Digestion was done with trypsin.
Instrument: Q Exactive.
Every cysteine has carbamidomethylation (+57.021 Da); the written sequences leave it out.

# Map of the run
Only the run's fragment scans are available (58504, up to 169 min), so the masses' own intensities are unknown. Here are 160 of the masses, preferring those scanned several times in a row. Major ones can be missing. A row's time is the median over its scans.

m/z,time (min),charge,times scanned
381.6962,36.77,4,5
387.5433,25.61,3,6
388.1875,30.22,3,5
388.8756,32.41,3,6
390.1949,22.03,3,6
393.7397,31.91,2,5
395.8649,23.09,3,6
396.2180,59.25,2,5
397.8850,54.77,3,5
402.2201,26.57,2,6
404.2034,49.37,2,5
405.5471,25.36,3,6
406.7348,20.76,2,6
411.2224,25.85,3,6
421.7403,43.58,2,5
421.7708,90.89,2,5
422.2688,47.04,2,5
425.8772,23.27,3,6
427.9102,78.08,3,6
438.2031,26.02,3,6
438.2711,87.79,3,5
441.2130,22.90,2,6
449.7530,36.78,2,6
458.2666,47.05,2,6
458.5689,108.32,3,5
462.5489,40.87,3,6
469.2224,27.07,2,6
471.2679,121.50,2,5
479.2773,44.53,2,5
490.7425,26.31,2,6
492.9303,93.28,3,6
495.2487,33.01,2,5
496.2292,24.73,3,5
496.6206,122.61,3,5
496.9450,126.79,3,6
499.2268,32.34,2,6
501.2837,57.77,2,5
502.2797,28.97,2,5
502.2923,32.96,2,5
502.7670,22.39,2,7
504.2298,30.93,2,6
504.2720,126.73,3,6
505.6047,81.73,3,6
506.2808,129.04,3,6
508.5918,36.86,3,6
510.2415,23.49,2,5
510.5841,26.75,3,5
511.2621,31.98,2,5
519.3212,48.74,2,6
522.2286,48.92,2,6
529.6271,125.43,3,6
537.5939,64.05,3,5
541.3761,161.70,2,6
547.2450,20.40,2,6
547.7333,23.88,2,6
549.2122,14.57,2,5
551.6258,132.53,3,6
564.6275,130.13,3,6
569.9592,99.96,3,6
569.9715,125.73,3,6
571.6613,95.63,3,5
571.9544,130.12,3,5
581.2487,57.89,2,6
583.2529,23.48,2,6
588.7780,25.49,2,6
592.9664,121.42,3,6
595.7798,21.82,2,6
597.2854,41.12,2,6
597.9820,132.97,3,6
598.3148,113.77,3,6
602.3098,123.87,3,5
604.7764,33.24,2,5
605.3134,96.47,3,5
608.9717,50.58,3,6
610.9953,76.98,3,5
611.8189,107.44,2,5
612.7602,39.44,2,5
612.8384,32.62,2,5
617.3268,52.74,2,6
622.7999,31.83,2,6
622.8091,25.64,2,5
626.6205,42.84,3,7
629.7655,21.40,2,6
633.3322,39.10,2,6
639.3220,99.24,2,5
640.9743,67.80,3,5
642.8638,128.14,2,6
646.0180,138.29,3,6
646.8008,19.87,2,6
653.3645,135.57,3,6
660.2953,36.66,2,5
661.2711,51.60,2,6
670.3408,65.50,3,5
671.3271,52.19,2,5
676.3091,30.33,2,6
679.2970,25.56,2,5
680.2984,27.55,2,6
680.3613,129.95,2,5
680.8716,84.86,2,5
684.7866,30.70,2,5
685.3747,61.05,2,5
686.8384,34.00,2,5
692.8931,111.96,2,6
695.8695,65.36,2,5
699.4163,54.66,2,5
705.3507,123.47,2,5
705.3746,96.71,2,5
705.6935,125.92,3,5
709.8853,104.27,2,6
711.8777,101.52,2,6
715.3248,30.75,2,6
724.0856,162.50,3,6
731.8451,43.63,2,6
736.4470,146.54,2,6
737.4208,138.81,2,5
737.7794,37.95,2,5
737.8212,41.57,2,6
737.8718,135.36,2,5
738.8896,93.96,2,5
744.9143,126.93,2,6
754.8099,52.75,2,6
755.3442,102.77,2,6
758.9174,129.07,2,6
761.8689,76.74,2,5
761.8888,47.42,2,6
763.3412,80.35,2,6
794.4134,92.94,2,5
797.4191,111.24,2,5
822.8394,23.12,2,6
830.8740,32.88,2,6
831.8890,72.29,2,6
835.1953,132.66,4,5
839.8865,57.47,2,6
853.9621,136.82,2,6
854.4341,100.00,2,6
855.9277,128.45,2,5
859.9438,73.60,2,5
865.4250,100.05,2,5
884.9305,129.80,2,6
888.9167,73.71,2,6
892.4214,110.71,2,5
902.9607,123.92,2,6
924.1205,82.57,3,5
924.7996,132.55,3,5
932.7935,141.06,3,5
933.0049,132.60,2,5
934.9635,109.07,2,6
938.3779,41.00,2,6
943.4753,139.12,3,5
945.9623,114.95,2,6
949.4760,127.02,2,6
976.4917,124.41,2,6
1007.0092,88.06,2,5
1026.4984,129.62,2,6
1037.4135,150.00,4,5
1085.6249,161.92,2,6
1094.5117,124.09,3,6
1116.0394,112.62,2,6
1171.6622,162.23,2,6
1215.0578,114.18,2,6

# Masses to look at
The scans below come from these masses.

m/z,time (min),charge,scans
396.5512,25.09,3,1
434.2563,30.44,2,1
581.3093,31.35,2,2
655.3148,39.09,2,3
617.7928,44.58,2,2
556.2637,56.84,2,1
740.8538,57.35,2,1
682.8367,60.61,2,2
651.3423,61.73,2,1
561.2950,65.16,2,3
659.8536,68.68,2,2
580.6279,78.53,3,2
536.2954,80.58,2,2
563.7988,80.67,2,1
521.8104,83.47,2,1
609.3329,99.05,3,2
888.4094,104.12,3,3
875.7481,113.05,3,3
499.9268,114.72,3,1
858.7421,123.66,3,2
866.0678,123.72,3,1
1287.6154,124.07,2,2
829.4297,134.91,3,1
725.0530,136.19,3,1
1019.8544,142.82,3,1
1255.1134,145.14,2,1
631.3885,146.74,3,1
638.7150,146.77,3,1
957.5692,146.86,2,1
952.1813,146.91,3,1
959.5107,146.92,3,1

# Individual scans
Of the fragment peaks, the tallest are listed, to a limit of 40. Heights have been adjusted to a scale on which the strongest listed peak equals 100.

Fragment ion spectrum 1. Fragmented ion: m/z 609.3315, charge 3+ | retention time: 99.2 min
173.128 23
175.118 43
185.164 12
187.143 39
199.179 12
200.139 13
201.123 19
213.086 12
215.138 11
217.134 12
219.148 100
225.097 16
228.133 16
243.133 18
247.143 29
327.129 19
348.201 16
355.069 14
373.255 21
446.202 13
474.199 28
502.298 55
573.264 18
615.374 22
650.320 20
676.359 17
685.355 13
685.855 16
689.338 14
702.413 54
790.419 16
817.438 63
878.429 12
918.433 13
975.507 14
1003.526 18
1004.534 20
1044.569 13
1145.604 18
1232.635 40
Fragment annotation: 173.128 = internal SI-CO; 175.118 = y1; 200.139 = internal NI-CO; 201.123 = internal SI; 215.138 = internal IE-CO; 219.148 = a2; 225.097 = internal HS; 228.133 = internal NI; 243.133 = internal IE; 247.143 = b2; 348.201 = internal PLH; 373.255 = y3; 502.298 = y4; 615.374 = y5; 650.320 = internal PLHSTN; 676.359 = y12-H2O^2+; 685.355 = y12^2+; 685.855 = y12^2+ 13C; 702.413 = y6; 790.419 = y14^2+; 817.438 = y7; 1044.569 = y9; 1145.604 = y10; 1232.635 = y11
Suggested sequence: VFPLHSTNIDSIEVVR (confident)

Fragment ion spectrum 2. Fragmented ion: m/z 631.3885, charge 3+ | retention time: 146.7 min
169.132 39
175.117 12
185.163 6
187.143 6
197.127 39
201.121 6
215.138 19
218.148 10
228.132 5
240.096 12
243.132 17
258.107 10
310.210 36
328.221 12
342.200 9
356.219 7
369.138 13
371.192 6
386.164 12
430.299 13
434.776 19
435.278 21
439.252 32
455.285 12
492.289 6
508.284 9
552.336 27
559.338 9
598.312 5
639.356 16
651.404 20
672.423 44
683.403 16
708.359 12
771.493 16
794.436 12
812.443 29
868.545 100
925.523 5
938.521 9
Fragment annotation: 187.143 = a2; 197.127 = b2-H2O; 201.121 = y2-NH3; 215.138 = b2; 218.148 = y2; 228.132 = internal VQ; 240.096 = internal QE-H2O; 243.132 = internal EL; 258.107 = internal QE; 310.210 = b3-H2O; 328.221 = b3; 342.200 = internal ELV; 371.192 = internal QEL; 386.164 = internal QQE; 430.299 = y4; 434.776 = y8^2+; 439.252 = internal ELVP; 455.285 = internal VLEL; 552.336 = internal PVLEL; 559.338 = y5; 651.404 = internal PVLELV; 672.423 = y6; 683.403 = b6; 771.493 = y7; 794.436 = b7-H2O; 812.443 = b7; 868.545 = y8; 925.523 = b8
Suggested sequence: ITLVQQELVPVLELVAK (confident)

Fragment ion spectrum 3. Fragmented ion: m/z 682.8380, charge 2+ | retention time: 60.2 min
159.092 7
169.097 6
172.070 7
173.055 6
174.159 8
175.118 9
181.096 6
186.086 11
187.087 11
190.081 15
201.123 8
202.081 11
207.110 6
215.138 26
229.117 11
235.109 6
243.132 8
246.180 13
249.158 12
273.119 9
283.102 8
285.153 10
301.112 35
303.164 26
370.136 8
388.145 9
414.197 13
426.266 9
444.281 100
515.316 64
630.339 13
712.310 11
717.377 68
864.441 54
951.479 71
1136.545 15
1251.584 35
Fragment annotation: 169.097 = internal AP; 173.055 = internal N(+0.98)G; 186.086 = internal GQ; 201.123 = a2; 207.110 = internal SF-CO; 229.117 = b2; 235.109 = internal SF; 246.180 = y2; 273.119 = internal GQS; 301.112 = internal N(+0.98)GQ; 388.145 = internal N(+0.98)GQS; 414.197 = b4; 426.266 = y4-H2O; 444.281 = y4; 515.316 = y5; 630.339 = y6; 717.377 = y7; 864.441 = y8; 951.479 = y9; 1136.545 = y11; 1251.584 = y12
Suggested sequence: LN(+0.98)GQSFSDAPTVK (confident)

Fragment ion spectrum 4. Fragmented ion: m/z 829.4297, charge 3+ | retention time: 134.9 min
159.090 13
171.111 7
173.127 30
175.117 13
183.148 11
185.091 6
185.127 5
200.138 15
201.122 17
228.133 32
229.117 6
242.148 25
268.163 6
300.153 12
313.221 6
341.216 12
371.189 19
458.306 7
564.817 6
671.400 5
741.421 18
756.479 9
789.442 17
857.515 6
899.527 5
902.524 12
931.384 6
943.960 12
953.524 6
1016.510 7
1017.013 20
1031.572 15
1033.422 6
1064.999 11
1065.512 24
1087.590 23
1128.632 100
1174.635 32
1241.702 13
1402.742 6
Fragment annotation: 159.090 = W immonium; 173.127 = a2; 175.117 = y1; 201.122 = b2; 458.306 = y4; 564.817 = y11^2+; 756.479 = y7; 857.515 = y8; 1031.572 = y10; 1128.632 = y11; 1241.702 = y12
Suggested sequence: TVWDSDAEEVILPSSTGQLGILR (fairly confident)

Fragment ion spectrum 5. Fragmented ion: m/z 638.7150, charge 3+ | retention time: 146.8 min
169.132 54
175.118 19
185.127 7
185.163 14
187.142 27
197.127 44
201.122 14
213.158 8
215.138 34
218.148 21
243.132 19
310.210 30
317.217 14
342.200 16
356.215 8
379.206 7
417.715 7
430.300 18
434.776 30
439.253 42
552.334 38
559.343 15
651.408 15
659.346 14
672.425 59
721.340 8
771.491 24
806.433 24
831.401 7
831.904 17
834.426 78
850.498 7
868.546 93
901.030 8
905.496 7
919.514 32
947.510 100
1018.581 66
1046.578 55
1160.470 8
Compared with scan 2, the neutral mass is about 21.98 Da heavier. Recurring here: that scan's b2, y2, y4, y5, y6, y7, y8 and y8^2+. Moved by the same mass: scan 2's b7 to 834.426, b8 to 947.510.
Fragment annotation: 185.163 = internal LV-CO; 187.142 = a2; 197.127 = b2-H2O; 201.122 = y2-NH3; 213.158 = internal LV; 215.138 = b2; 218.148 = y2; 243.132 = internal LE; 310.210 = b3-H2O; 317.217 = y3; 342.200 = internal VLE; 356.215 = internal LEL; 430.300 = y4; 434.776 = y8^2+; 439.253 = internal PVLE; 552.334 = internal PVLEL; 559.343 = y5; 651.408 = internal PVLELV; 672.425 = y6; 771.491 = y7; 806.433 = a7; 834.426 = b7; 850.498 = y15^2+; 868.546 = y8; 919.514 = a8; 947.510 = b8; 1018.581 = a9; 1046.578 = b9
Suggested sequence: ITLVQQELVPVLELVAK and a sodium ion in place of a proton (+21.982 Da), position not fixed by the fragments (fairly confident)

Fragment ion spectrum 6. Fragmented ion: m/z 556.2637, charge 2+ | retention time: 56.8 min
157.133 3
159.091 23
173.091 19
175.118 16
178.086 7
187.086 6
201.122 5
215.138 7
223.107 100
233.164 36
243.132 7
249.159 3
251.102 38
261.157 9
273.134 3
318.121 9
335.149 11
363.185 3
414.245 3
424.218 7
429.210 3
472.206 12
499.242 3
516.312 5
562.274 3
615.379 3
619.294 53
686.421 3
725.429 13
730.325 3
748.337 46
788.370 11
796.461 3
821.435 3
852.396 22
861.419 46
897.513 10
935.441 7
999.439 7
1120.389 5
Fragment annotation: 175.118 = y1; 215.138 = internal LE-CO; 223.107 = a2; 243.132 = internal LE; 251.102 = b2; 318.121 = y2-NH3; 335.149 = y2; 562.274 = y4; 619.294 = y5; 730.325 = y6-H2O; 748.337 = y6; 861.419 = y7
Suggested sequence: SYLEGNICR (confident)

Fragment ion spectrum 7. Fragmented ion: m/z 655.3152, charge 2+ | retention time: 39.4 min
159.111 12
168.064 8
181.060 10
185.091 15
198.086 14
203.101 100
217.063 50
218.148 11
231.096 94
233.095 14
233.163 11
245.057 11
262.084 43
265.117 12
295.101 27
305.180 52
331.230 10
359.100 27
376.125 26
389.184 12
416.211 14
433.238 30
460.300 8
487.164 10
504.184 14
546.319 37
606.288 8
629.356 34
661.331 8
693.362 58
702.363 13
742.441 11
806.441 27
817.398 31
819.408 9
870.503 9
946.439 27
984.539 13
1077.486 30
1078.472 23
Fragment annotation: 198.086 = b2-CH4SO; 218.148 = y2; 245.057 = b2-NH3; 262.084 = b2; 305.180 = y3; 359.100 = b3-NH3; 376.125 = b3; 389.184 = internal QIM(+15.99); 416.211 = y4-NH3; 433.238 = y4; 504.184 = b4; 546.319 = y5; 629.356 = y6-CH4SO; 693.362 = y6; 742.441 = y7-CH4SO; 806.441 = y7; 870.503 = y8-CH4SO; 984.539 = y9-CH4SO
Suggested sequence: M(+15.99)NNQIM(+15.99)LQSAK (confident)

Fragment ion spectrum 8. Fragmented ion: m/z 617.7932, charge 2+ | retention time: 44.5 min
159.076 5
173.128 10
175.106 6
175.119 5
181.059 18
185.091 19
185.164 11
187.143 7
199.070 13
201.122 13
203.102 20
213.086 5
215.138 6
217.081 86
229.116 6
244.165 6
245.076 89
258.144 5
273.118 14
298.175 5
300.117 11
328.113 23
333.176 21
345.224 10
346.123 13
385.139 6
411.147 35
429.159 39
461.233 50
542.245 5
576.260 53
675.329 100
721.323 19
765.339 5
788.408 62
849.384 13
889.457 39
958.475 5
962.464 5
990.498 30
Fragment annotation: -
Suggested sequence: none found

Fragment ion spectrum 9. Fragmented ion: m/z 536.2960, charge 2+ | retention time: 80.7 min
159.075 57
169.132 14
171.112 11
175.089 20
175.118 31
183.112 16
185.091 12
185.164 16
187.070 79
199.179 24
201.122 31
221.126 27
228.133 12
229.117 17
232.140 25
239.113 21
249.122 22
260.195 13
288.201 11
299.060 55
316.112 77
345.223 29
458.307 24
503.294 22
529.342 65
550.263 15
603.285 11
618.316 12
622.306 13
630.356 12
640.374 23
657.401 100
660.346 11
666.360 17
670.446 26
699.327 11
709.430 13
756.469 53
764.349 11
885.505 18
Fragment annotation: 159.075 = a2; 171.112 = internal LG; 175.118 = y1; 187.070 = b2; 201.122 = internal EV-CO; 228.133 = internal VQ; 229.117 = internal EV; 232.140 = y2; 316.112 = b3; 345.223 = y3; 458.307 = y4; 529.342 = y5; 640.374 = y6-NH3; 657.401 = y6; 756.469 = y7; 885.505 = y8
Suggested sequence: DAEVQAILGR (fairly confident)

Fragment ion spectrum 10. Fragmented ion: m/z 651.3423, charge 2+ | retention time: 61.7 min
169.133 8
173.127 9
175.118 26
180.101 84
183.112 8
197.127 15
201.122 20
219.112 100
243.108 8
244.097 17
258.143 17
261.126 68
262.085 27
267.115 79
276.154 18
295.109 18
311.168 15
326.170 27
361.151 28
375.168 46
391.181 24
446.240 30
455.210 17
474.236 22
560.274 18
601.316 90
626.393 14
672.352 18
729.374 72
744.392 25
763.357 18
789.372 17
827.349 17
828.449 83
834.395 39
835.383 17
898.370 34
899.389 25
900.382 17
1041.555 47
Fragment annotation: 197.127 = b2-CH4SO; 258.143 = y2-H2O; 261.126 = b2; 276.154 = y2; 311.168 = b3-CH4SO; 326.170 = internal PID; 361.151 = internal M(+15.99)NV; 375.168 = b3; 391.181 = y3; 446.240 = a4; 455.210 = internal PIDE; 474.236 = b4; 601.316 = y5; 672.352 = y6; 729.374 = y7; 828.449 = y8; 1041.555 = y10
Suggested sequence: IM(+15.99)NVVGAPIDEK (confident)

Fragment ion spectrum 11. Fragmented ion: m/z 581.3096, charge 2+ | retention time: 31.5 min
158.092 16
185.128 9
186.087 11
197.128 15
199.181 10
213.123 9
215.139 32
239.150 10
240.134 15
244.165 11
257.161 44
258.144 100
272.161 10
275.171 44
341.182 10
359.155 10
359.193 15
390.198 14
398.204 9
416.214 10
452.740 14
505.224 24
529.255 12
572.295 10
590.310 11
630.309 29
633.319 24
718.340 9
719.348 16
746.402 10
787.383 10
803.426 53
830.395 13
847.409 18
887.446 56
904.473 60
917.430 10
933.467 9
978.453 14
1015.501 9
Fragment annotation: 197.128 = internal LT-H2O; 215.139 = internal LT; 240.134 = b3-H2O; 257.161 = y2-H2O; 258.144 = b3; 272.161 = internal GLT; 275.171 = y2; 341.182 = b4-H2O; 359.155 = internal KDD; 359.193 = b4; 390.198 = y3; 398.204 = b5-H2O; 416.214 = b5; 452.740 = y8^2+; 505.224 = y4; 633.319 = y5; 746.402 = y6; 803.426 = y7; 887.446 = b9; 904.473 = y8; 1015.501 = b10
Suggested sequence: SGLTGLKDDQK (confident)

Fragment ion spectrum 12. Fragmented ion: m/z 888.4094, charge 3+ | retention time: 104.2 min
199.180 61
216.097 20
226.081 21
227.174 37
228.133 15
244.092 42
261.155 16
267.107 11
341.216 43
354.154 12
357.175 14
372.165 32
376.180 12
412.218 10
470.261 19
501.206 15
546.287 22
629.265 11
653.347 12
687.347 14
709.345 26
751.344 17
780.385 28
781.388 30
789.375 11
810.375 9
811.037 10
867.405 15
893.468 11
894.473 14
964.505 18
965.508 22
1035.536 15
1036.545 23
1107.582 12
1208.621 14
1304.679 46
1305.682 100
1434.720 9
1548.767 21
Fragment annotation: 354.154 = b3-H2O; 372.165 = b3; 376.180 = y7^2+; 501.206 = b4; 629.265 = b5; 687.347 = y7-CH4SO; 751.344 = y7; 810.375 = y22^3+
Suggested sequence: AYHEQLSVAEITNSAFEPASM(+15.99)MAK plus a sodium ion in place of a proton (+21.982 Da), site not determined (doubtful); or AYHEQLSVAEITNSAFEPASMM(+15.99)AK plus a sodium ion in place of a proton (+21.982 Da), site not determined (doubtful)

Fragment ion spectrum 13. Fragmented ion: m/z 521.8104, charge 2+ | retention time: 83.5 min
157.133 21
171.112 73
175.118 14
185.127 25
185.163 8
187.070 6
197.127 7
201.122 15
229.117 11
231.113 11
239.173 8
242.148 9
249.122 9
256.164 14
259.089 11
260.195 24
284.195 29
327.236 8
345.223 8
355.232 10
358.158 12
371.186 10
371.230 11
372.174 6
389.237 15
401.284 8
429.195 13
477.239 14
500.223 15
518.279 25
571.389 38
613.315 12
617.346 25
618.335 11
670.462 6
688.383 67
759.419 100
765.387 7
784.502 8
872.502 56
Fragment annotation: 157.133 = internal IA-CO; 171.112 = b2; 185.127 = internal IA; 201.122 = internal VE-CO; 229.117 = internal VE; 242.148 = internal AAV; 256.164 = internal IAA; 259.089 = internal EQ(+0.98); 260.195 = y2; 284.195 = b3; 327.236 = a4; 355.232 = b4; 358.158 = internal VEQ(+0.98); 372.174 = internal EQ(+0.98)L; 389.237 = y3; 429.195 = internal AVEQ(+0.98); 518.279 = y4; 617.346 = y5; 688.383 = y6; 759.419 = y7; 872.502 = y8
Suggested sequence: AVIAAVEQ(+0.98)LK (confident)

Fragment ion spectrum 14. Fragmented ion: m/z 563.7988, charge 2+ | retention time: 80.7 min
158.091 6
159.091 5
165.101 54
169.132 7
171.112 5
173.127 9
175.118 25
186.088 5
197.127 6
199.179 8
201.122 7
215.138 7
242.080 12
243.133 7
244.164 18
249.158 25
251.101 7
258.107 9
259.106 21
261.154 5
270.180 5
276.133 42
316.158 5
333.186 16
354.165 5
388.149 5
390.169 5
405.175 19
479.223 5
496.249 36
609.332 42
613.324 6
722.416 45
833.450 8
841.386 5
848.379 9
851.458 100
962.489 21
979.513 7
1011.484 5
Fragment annotation: 158.091 = y1-NH3; 175.118 = y1; 215.138 = internal EL-CO; 243.133 = internal EL; 251.101 = internal YS; 258.107 = internal QE; 259.106 = b2-NH3; 276.133 = b2; 316.158 = y3-NH3; 333.186 = y3; 388.149 = b3-NH3; 405.175 = b3; 479.223 = y4-NH3; 496.249 = y4; 609.332 = y5; 722.416 = y6; 833.450 = y7-H2O; 851.458 = y7; 962.489 = y8-NH3; 979.513 = y8
Suggested sequence: FQELLYSAR (confident)

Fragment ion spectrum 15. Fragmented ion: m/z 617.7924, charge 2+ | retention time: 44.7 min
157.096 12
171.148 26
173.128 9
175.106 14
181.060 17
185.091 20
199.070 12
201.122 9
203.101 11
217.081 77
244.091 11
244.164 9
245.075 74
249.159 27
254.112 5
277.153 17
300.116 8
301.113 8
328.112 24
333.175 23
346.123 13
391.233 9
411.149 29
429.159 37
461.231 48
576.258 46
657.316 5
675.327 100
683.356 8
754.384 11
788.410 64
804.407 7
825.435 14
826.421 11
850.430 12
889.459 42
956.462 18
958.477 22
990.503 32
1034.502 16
Fragment annotation: -
Suggested sequence: unknown

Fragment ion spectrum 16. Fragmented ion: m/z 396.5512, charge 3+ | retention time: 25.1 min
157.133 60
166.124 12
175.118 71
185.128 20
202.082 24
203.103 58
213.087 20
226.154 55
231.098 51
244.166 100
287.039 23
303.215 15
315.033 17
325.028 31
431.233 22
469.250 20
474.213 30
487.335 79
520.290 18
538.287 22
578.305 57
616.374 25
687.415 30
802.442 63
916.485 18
Fragment annotation: 157.133 = a2; 175.118 = y1; 185.128 = b2; 202.082 = internal SN; 244.166 = a3; 303.215 = y2; 487.335 = y4; 616.374 = y5; 687.415 = y6; 802.442 = y7; 916.485 = y8
Suggested sequence: LASNDAEAIKR (confident)

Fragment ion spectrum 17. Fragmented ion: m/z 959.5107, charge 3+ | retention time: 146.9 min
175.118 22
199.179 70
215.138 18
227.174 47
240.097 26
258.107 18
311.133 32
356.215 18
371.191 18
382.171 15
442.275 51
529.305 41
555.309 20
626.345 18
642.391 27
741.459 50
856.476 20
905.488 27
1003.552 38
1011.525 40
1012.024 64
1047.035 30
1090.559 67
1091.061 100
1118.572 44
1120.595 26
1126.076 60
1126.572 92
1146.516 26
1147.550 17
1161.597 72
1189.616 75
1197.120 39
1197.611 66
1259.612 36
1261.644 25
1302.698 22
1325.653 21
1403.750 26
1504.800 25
Fragment annotation: 175.118 = y1; 199.179 = a2; 215.138 = internal IT; 227.174 = b2; 240.097 = internal EQ-H2O; 258.107 = internal EQ; 356.215 = b3; 371.191 = internal IEQ; 442.275 = y4; 529.305 = y5; 555.309 = b5; 626.345 = b6; 642.391 = y6; 741.459 = y7; 856.476 = y8; 1003.552 = y9; 1011.525 = y19^2+; 1012.024 = y19^2+ 13C; 1047.035 = y20^2+; 1090.559 = y21^2+; 1091.061 = y21^2+ 13C; 1118.572 = y10; 1126.076 = y22^2+; 1126.572 = y22^2+ 13C; 1146.516 = b12; 1161.597 = y23^2+; 1189.616 = y11; 1197.120 = y24^2+; 1259.612 = b13; 1302.698 = y12; 1325.653 = y26^2+; 1403.750 = y13; 1504.800 = y14
Suggested sequence: IIEQAAASAPDGIITTLADFDVLSGPIR with a sodium ion in place of a proton (+21.982 Da) (unlocalised) (fairly confident)

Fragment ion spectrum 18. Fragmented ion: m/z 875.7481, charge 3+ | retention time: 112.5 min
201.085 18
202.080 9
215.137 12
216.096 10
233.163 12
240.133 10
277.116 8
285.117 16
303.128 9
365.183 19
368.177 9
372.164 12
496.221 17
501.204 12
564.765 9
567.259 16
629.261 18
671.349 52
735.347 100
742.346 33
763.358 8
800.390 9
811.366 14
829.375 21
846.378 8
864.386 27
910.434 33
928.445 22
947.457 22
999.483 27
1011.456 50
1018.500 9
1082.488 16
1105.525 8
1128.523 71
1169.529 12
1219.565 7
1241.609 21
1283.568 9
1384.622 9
Fragment annotation: 201.085 = internal AE; 202.080 = internal NS; 215.137 = internal IT; 216.096 = internal TN; 277.116 = internal FE; 285.117 = internal TNS-H2O; 303.128 = internal TNS; 368.177 = y7^2+; 372.164 = b3; 501.204 = b4; 564.765 = b10^2+; 567.259 = y5; 629.261 = b5; 735.347 = y7; 742.346 = b6; 763.358 = b14-H2O^2+; 811.366 = b7-H2O; 829.375 = b7; 846.378 = y8-H2O; 864.386 = y8; 910.434 = b8-H2O; 928.445 = b8; 999.483 = b9; 1011.456 = y9; 1082.488 = y10; 1128.523 = b10; 1169.529 = y11; 1241.609 = b11; 1283.568 = y12; 1384.622 = y13
Suggested sequence: AYHEQLSVAEITNSAFEPASMMAK (confident)

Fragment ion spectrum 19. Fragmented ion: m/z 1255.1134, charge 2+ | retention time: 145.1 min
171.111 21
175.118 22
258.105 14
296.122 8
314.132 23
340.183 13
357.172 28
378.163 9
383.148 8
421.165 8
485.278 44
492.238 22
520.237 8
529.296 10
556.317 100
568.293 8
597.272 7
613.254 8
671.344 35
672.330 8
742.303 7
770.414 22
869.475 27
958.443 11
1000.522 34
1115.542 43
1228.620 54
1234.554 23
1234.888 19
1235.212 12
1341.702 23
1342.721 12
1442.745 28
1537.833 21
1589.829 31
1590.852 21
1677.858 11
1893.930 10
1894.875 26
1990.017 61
Fragment annotation: 171.111 = b2; 175.118 = y1; 258.105 = internal AAD; 296.122 = internal PDT-H2O; 314.132 = internal PDT; 357.172 = b4; 421.165 = internal AADY; 485.278 = y4; 492.238 = a5; 520.237 = b5; 556.317 = y5; 671.344 = y6; 770.414 = y7; 869.475 = y8; 1000.522 = y9; 1115.542 = y10; 1228.620 = y11; 1341.702 = y12; 1442.745 = y13; 1589.829 = y14; 1990.017 = y18
Suggested sequence: VAADYPDTSFTIIDMVVDAPNVR (confident)

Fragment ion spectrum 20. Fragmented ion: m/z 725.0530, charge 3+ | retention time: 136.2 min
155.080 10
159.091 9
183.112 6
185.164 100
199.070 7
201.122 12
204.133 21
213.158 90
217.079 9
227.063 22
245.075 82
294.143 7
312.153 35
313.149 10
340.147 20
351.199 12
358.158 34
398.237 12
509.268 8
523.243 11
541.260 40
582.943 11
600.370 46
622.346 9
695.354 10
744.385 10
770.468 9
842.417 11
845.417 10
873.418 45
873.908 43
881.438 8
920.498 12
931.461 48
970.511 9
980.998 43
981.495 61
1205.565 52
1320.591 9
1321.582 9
Fragment annotation: 159.091 = W immonium; 185.164 = a2; 213.158 = b2; 600.370 = y6; 770.468 = y8; 845.417 = y15^2+; 920.498 = b9; 931.461 = y17^2+; 980.998 = y18^2+; 981.495 = y18^2+ 13C
Suggested sequence: VLVTASDVLHCWAVPSLGVK with a sodium ion in place of a proton (+21.982 Da) (unlocalised) (tentative)

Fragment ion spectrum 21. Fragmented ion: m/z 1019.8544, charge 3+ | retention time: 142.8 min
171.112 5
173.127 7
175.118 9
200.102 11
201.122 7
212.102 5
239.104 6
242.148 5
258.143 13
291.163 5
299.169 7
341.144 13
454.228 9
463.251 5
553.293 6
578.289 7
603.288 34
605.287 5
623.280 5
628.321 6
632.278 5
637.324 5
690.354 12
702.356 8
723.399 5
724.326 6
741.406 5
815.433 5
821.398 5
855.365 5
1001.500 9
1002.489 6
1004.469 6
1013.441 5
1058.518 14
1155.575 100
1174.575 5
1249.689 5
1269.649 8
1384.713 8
Fragment annotation: 171.112 = internal GL; 173.127 = a2; 175.118 = y1; 200.102 = internal AQ; 201.122 = b2; 212.102 = internal PGG; 242.148 = internal LQ; 258.143 = b3; 299.169 = internal VAQ; 341.144 = internal PGGE; 454.228 = internal PGGEI; 553.293 = internal PGGEIV; 578.289 = y11^2+; 603.288 = y5; 628.321 = b7; 690.354 = y13-NH3^2+; 702.356 = y6; 723.399 = b8-H2O; 741.406 = b8; 815.433 = y7; 1001.500 = y9; 1058.518 = y10; 1155.575 = y11
Suggested sequence: TVGLAADLLQSM(+15.99)GMSVAQLPGGEIVPAMER (tentative); or TVGLAADLLQSMGM(+15.99)SVAQLPGGEIVPAMER (doubtful)

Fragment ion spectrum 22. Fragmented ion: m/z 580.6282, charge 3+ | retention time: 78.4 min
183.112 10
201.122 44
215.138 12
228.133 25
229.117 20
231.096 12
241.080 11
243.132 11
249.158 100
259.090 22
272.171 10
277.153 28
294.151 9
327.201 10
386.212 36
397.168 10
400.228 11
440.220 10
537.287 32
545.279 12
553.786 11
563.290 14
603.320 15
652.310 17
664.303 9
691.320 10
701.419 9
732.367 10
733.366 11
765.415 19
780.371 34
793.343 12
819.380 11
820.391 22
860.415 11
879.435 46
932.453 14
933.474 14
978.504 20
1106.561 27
Fragment annotation: -
Suggested sequence: no peptide assigned

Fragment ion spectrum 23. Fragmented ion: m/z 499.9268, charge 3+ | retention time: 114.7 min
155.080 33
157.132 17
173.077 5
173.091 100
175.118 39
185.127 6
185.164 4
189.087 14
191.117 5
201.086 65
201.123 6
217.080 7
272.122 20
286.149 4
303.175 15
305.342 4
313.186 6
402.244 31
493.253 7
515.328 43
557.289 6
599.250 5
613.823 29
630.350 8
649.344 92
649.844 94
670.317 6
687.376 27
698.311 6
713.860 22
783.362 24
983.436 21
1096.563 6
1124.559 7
Fragment annotation: -
Suggested sequence: unassigned

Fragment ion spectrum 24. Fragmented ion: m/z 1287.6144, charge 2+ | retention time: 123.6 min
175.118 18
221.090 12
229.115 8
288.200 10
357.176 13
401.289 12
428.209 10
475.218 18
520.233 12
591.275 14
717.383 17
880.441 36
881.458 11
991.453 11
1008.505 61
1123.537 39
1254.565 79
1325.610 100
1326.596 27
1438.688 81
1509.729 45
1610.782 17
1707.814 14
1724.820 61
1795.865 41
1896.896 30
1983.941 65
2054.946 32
Fragment annotation: 175.118 = y1; 221.090 = b2; 229.115 = internal VE; 288.200 = y2; 357.176 = internal GVEA; 401.289 = y3; 520.233 = b5; 591.275 = b6; 717.383 = y6; 880.441 = y7; 1008.505 = y8; 1123.537 = y9; 1254.565 = y10; 1325.610 = y11; 1438.688 = y12; 1509.729 = y13; 1610.782 = y14; 1707.814 = y15-NH3; 1724.820 = y15; 1795.865 = y16; 1896.896 = y17; 1983.941 = y18; 2054.946 = y19
Suggested sequence: YGVEAASTANTALAMDQYSNDLLR (confident)

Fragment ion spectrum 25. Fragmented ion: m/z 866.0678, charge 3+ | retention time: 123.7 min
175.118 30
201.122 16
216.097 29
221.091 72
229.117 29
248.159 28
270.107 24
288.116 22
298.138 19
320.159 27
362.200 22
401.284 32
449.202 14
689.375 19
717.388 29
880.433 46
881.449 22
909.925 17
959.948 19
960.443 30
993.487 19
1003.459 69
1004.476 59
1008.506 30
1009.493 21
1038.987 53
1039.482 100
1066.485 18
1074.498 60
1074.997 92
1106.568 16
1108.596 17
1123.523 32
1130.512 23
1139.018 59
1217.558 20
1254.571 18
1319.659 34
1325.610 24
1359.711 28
Fragment annotation: -
Suggested sequence: none found

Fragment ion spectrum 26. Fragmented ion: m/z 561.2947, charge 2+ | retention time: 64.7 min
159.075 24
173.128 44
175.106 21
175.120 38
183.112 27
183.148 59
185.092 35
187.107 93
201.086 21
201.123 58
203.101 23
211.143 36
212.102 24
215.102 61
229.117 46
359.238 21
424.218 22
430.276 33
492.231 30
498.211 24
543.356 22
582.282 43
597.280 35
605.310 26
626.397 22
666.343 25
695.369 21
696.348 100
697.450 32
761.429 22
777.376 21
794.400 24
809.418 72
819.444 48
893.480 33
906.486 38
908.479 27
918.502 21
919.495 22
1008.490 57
Fragment annotation: 159.075 = b2; 175.120 = y1; 212.102 = b3-H2O; 359.238 = y3; 430.276 = y4; 543.356 = y5; 626.397 = y6-CH4SO; 761.429 = y7
Suggested sequence: ASAEAM(+15.99)IAAIR with an M+2 precursor (leaning)

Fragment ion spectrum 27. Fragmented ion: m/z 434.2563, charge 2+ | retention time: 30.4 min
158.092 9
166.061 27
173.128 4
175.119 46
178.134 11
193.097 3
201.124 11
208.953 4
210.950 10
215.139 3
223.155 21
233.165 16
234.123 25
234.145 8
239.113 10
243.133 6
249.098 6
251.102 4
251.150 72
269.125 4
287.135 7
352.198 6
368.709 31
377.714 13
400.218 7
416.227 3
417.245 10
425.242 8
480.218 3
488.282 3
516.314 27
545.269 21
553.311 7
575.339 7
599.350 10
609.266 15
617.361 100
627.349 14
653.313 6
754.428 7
Fragment annotation: 158.092 = y1-NH3; 173.128 = internal TV-CO; 175.119 = y1; 201.124 = internal TV; 215.139 = internal IE-CO; 223.155 = a2; 239.113 = internal HT; 243.133 = internal IE; 251.150 = b2; 287.135 = y2-NH3; 352.198 = b3; 368.709 = y6-H2O^2+; 377.714 = y6^2+; 400.218 = y3-NH3; 417.245 = y3; 516.314 = y4; 599.350 = y5-H2O; 617.361 = y5; 754.428 = y6
Suggested sequence: LHTVIER (confident)

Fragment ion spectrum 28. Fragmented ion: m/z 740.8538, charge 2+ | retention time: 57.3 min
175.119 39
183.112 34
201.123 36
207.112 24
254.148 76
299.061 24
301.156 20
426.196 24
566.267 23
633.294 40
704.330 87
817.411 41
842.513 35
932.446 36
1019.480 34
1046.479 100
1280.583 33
Fragment annotation: 175.119 = y1; 183.112 = b2-H2O; 201.123 = b2; 254.148 = b3-H2O; 633.294 = y5; 704.330 = y6; 817.411 = y7; 932.446 = y8; 1046.479 = y9; 1280.583 = y11
Suggested sequence: ISAYNDLANQSER (confident)

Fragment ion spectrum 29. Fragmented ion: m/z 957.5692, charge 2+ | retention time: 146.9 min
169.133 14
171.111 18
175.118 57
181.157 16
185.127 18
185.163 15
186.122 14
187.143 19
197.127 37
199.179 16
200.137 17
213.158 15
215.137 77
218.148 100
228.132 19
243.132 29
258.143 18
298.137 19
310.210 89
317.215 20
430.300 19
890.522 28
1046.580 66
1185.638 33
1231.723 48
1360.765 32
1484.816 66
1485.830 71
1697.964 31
Fragment annotation: 171.111 = internal VA; 185.163 = internal LV-CO; 187.143 = a2; 197.127 = b2-H2O; 200.137 = y2-H2O; 213.158 = internal LV; 215.137 = b2; 218.148 = y2; 228.132 = internal VQ; 243.132 = internal EL; 310.210 = b3-H2O; 317.215 = y3; 430.300 = y4; 890.522 = y8; 1231.723 = y11; 1484.816 = b13; 1485.830 = b13 13C
Suggested sequence: ITLVQQELVPVLELVAK with a sodium ion in place of a proton (+21.982 Da); the site is not settled (tentative)

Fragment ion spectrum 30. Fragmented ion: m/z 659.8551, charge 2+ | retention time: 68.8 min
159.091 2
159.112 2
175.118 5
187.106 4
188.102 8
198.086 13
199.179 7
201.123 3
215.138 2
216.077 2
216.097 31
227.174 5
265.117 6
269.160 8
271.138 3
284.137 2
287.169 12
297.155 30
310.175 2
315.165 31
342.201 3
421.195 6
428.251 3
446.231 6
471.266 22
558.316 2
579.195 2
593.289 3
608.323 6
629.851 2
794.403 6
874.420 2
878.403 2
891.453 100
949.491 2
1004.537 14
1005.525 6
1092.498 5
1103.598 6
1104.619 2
Fragment annotation: 159.091 = W immonium; 175.118 = y1; 188.102 = a2; 198.086 = b2-H2O; 201.123 = internal TV; 216.097 = b2; 284.137 = internal PW; 287.169 = a3; 297.155 = b3-H2O; 315.165 = b3; 421.195 = internal PWH; 428.251 = b4; 446.231 = y8^2+; 471.266 = y5; 608.323 = y6; 794.403 = y7; 874.420 = y8-NH3; 891.453 = y8; 1004.537 = y9; 1103.598 = y10
Suggested sequence: NTVIPWHPGAAR (confident)

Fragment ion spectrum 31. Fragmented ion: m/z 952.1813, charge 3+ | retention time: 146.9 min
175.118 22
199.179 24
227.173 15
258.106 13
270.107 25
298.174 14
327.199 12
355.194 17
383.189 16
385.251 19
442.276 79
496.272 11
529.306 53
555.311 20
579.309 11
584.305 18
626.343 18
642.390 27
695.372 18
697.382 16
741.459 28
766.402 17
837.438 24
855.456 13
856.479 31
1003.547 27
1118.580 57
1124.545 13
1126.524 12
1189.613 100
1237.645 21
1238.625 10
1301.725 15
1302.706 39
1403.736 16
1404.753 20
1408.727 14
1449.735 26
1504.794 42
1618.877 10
Against scan 17, the neutral mass is about 21.99 Da lighter. The peaks in common include that scan's y7, y8, y9, y10, y11, y12, y13 and y14. Shifted by that mass: scan 17's b12 to 1124.545, b13 to 1237.645.
Fragment annotation: 175.118 = y1; 199.179 = a2; 227.173 = b2; 258.106 = internal EQ; 270.107 = internal PDG; 355.194 = internal LSGP; 383.189 = internal PDGI; 385.251 = y3; 442.276 = y4; 496.272 = internal PDGII; 529.306 = y5; 555.311 = b5; 626.343 = b6; 642.390 = y6; 697.382 = b7; 741.459 = y7; 766.402 = b8-H2O; 837.438 = b9-H2O; 855.456 = b9; 856.479 = y8; 1003.547 = y9; 1118.580 = y10; 1124.545 = b12; 1189.613 = y11; 1237.645 = b13; 1302.706 = y12; 1403.736 = y13; 1504.794 = y14
Suggested sequence: IIEQAAASAPDGIITTLADFDVLSGPIR (confident)

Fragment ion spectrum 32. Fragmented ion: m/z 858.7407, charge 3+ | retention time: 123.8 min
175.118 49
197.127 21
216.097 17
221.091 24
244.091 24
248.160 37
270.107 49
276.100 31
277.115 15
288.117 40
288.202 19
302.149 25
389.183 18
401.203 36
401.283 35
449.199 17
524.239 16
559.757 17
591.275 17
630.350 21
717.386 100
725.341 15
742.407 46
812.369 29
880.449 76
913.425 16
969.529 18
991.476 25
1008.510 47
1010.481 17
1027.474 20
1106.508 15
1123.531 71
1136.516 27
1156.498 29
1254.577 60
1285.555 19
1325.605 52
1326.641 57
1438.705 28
Same neutral mass as scan 24, in a different charge state and at about the same time. Recurring here: that scan's y3, y6, y7, y8, y9, y10, y11 and y12.
Fragment annotation: 175.118 = y1; 216.097 = internal NT; 221.091 = b2; 244.091 = internal DQ; 288.202 = y2; 302.149 = b3-H2O; 401.283 = y3; 449.199 = b4; 591.275 = b6; 630.350 = y5; 717.386 = y6; 880.449 = y7; 991.476 = y8-NH3; 1008.510 = y8; 1106.508 = y9-NH3; 1123.531 = y9; 1136.516 = b12; 1254.577 = y10; 1325.605 = y11; 1438.705 = y12
Suggested sequence: YGVEAASTANTALAMDQYSNDLLR (confident)

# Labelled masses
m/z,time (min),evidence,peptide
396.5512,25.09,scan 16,LASNDAEAIKR
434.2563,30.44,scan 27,LHTVIER
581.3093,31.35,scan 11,SGLTGLKDDQK
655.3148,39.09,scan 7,M(+15.99)NNQIM(+15.99)LQSAK
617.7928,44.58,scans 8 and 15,unknown
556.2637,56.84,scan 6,SYLEGNICR
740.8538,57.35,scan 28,ISAYNDLANQSER
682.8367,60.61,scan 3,LN(+0.98)GQSFSDAPTVK
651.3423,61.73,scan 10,IM(+15.99)NVVGAPIDEK
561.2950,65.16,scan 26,ASAEAM(+15.99)IAAIR with an M+2 precursor (uncertain)
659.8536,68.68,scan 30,NTVIPWHPGAAR
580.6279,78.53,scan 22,unknown
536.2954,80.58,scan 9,DAEVQAILGR
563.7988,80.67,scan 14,FQELLYSAR
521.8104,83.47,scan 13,AVIAAVEQ(+0.98)LK
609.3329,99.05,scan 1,VFPLHSTNIDSIEVVR
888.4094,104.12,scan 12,AYHEQLSVAEITNSAFEPASM(+15.99)MAK with a sodium ion in place of a proton (+21.982 Da) (unlocalised) (only a guess)
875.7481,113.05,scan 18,AYHEQLSVAEITNSAFEPASMMAK
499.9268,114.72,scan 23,unknown
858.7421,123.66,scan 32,YGVEAASTANTALAMDQYSNDLLR
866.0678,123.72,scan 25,unknown
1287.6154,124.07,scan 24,YGVEAASTANTALAMDQYSNDLLR
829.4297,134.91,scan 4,TVWDSDAEEVILPSSTGQLGILR
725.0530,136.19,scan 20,VLVTASDVLHCWAVPSLGVK + a sodium ion in place of a proton (+21.982 Da) (site open) (only a guess)
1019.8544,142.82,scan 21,TVGLAADLLQSM(+15.99)GMSVAQLPGGEIVPAMER (site uncertain)
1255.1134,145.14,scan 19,VAADYPDTSFTIIDMVVDAPNVR
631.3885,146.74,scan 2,ITLVQQELVPVLELVAK
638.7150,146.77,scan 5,"ITLVQQELVPVLELVAK and a sodium ion in place of a proton (+21.982 Da), position not fixed by the fragments"
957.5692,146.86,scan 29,ITLVQQELVPVLELVAK + a sodium ion in place of a proton (+21.982 Da) (site open) (only a guess)
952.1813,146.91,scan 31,IIEQAAASAPDGIITTLADFDVLSGPIR
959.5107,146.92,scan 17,"IIEQAAASAPDGIITTLADFDVLSGPIR, carrying a sodium ion in place of a proton (+21.982 Da) at an undetermined site"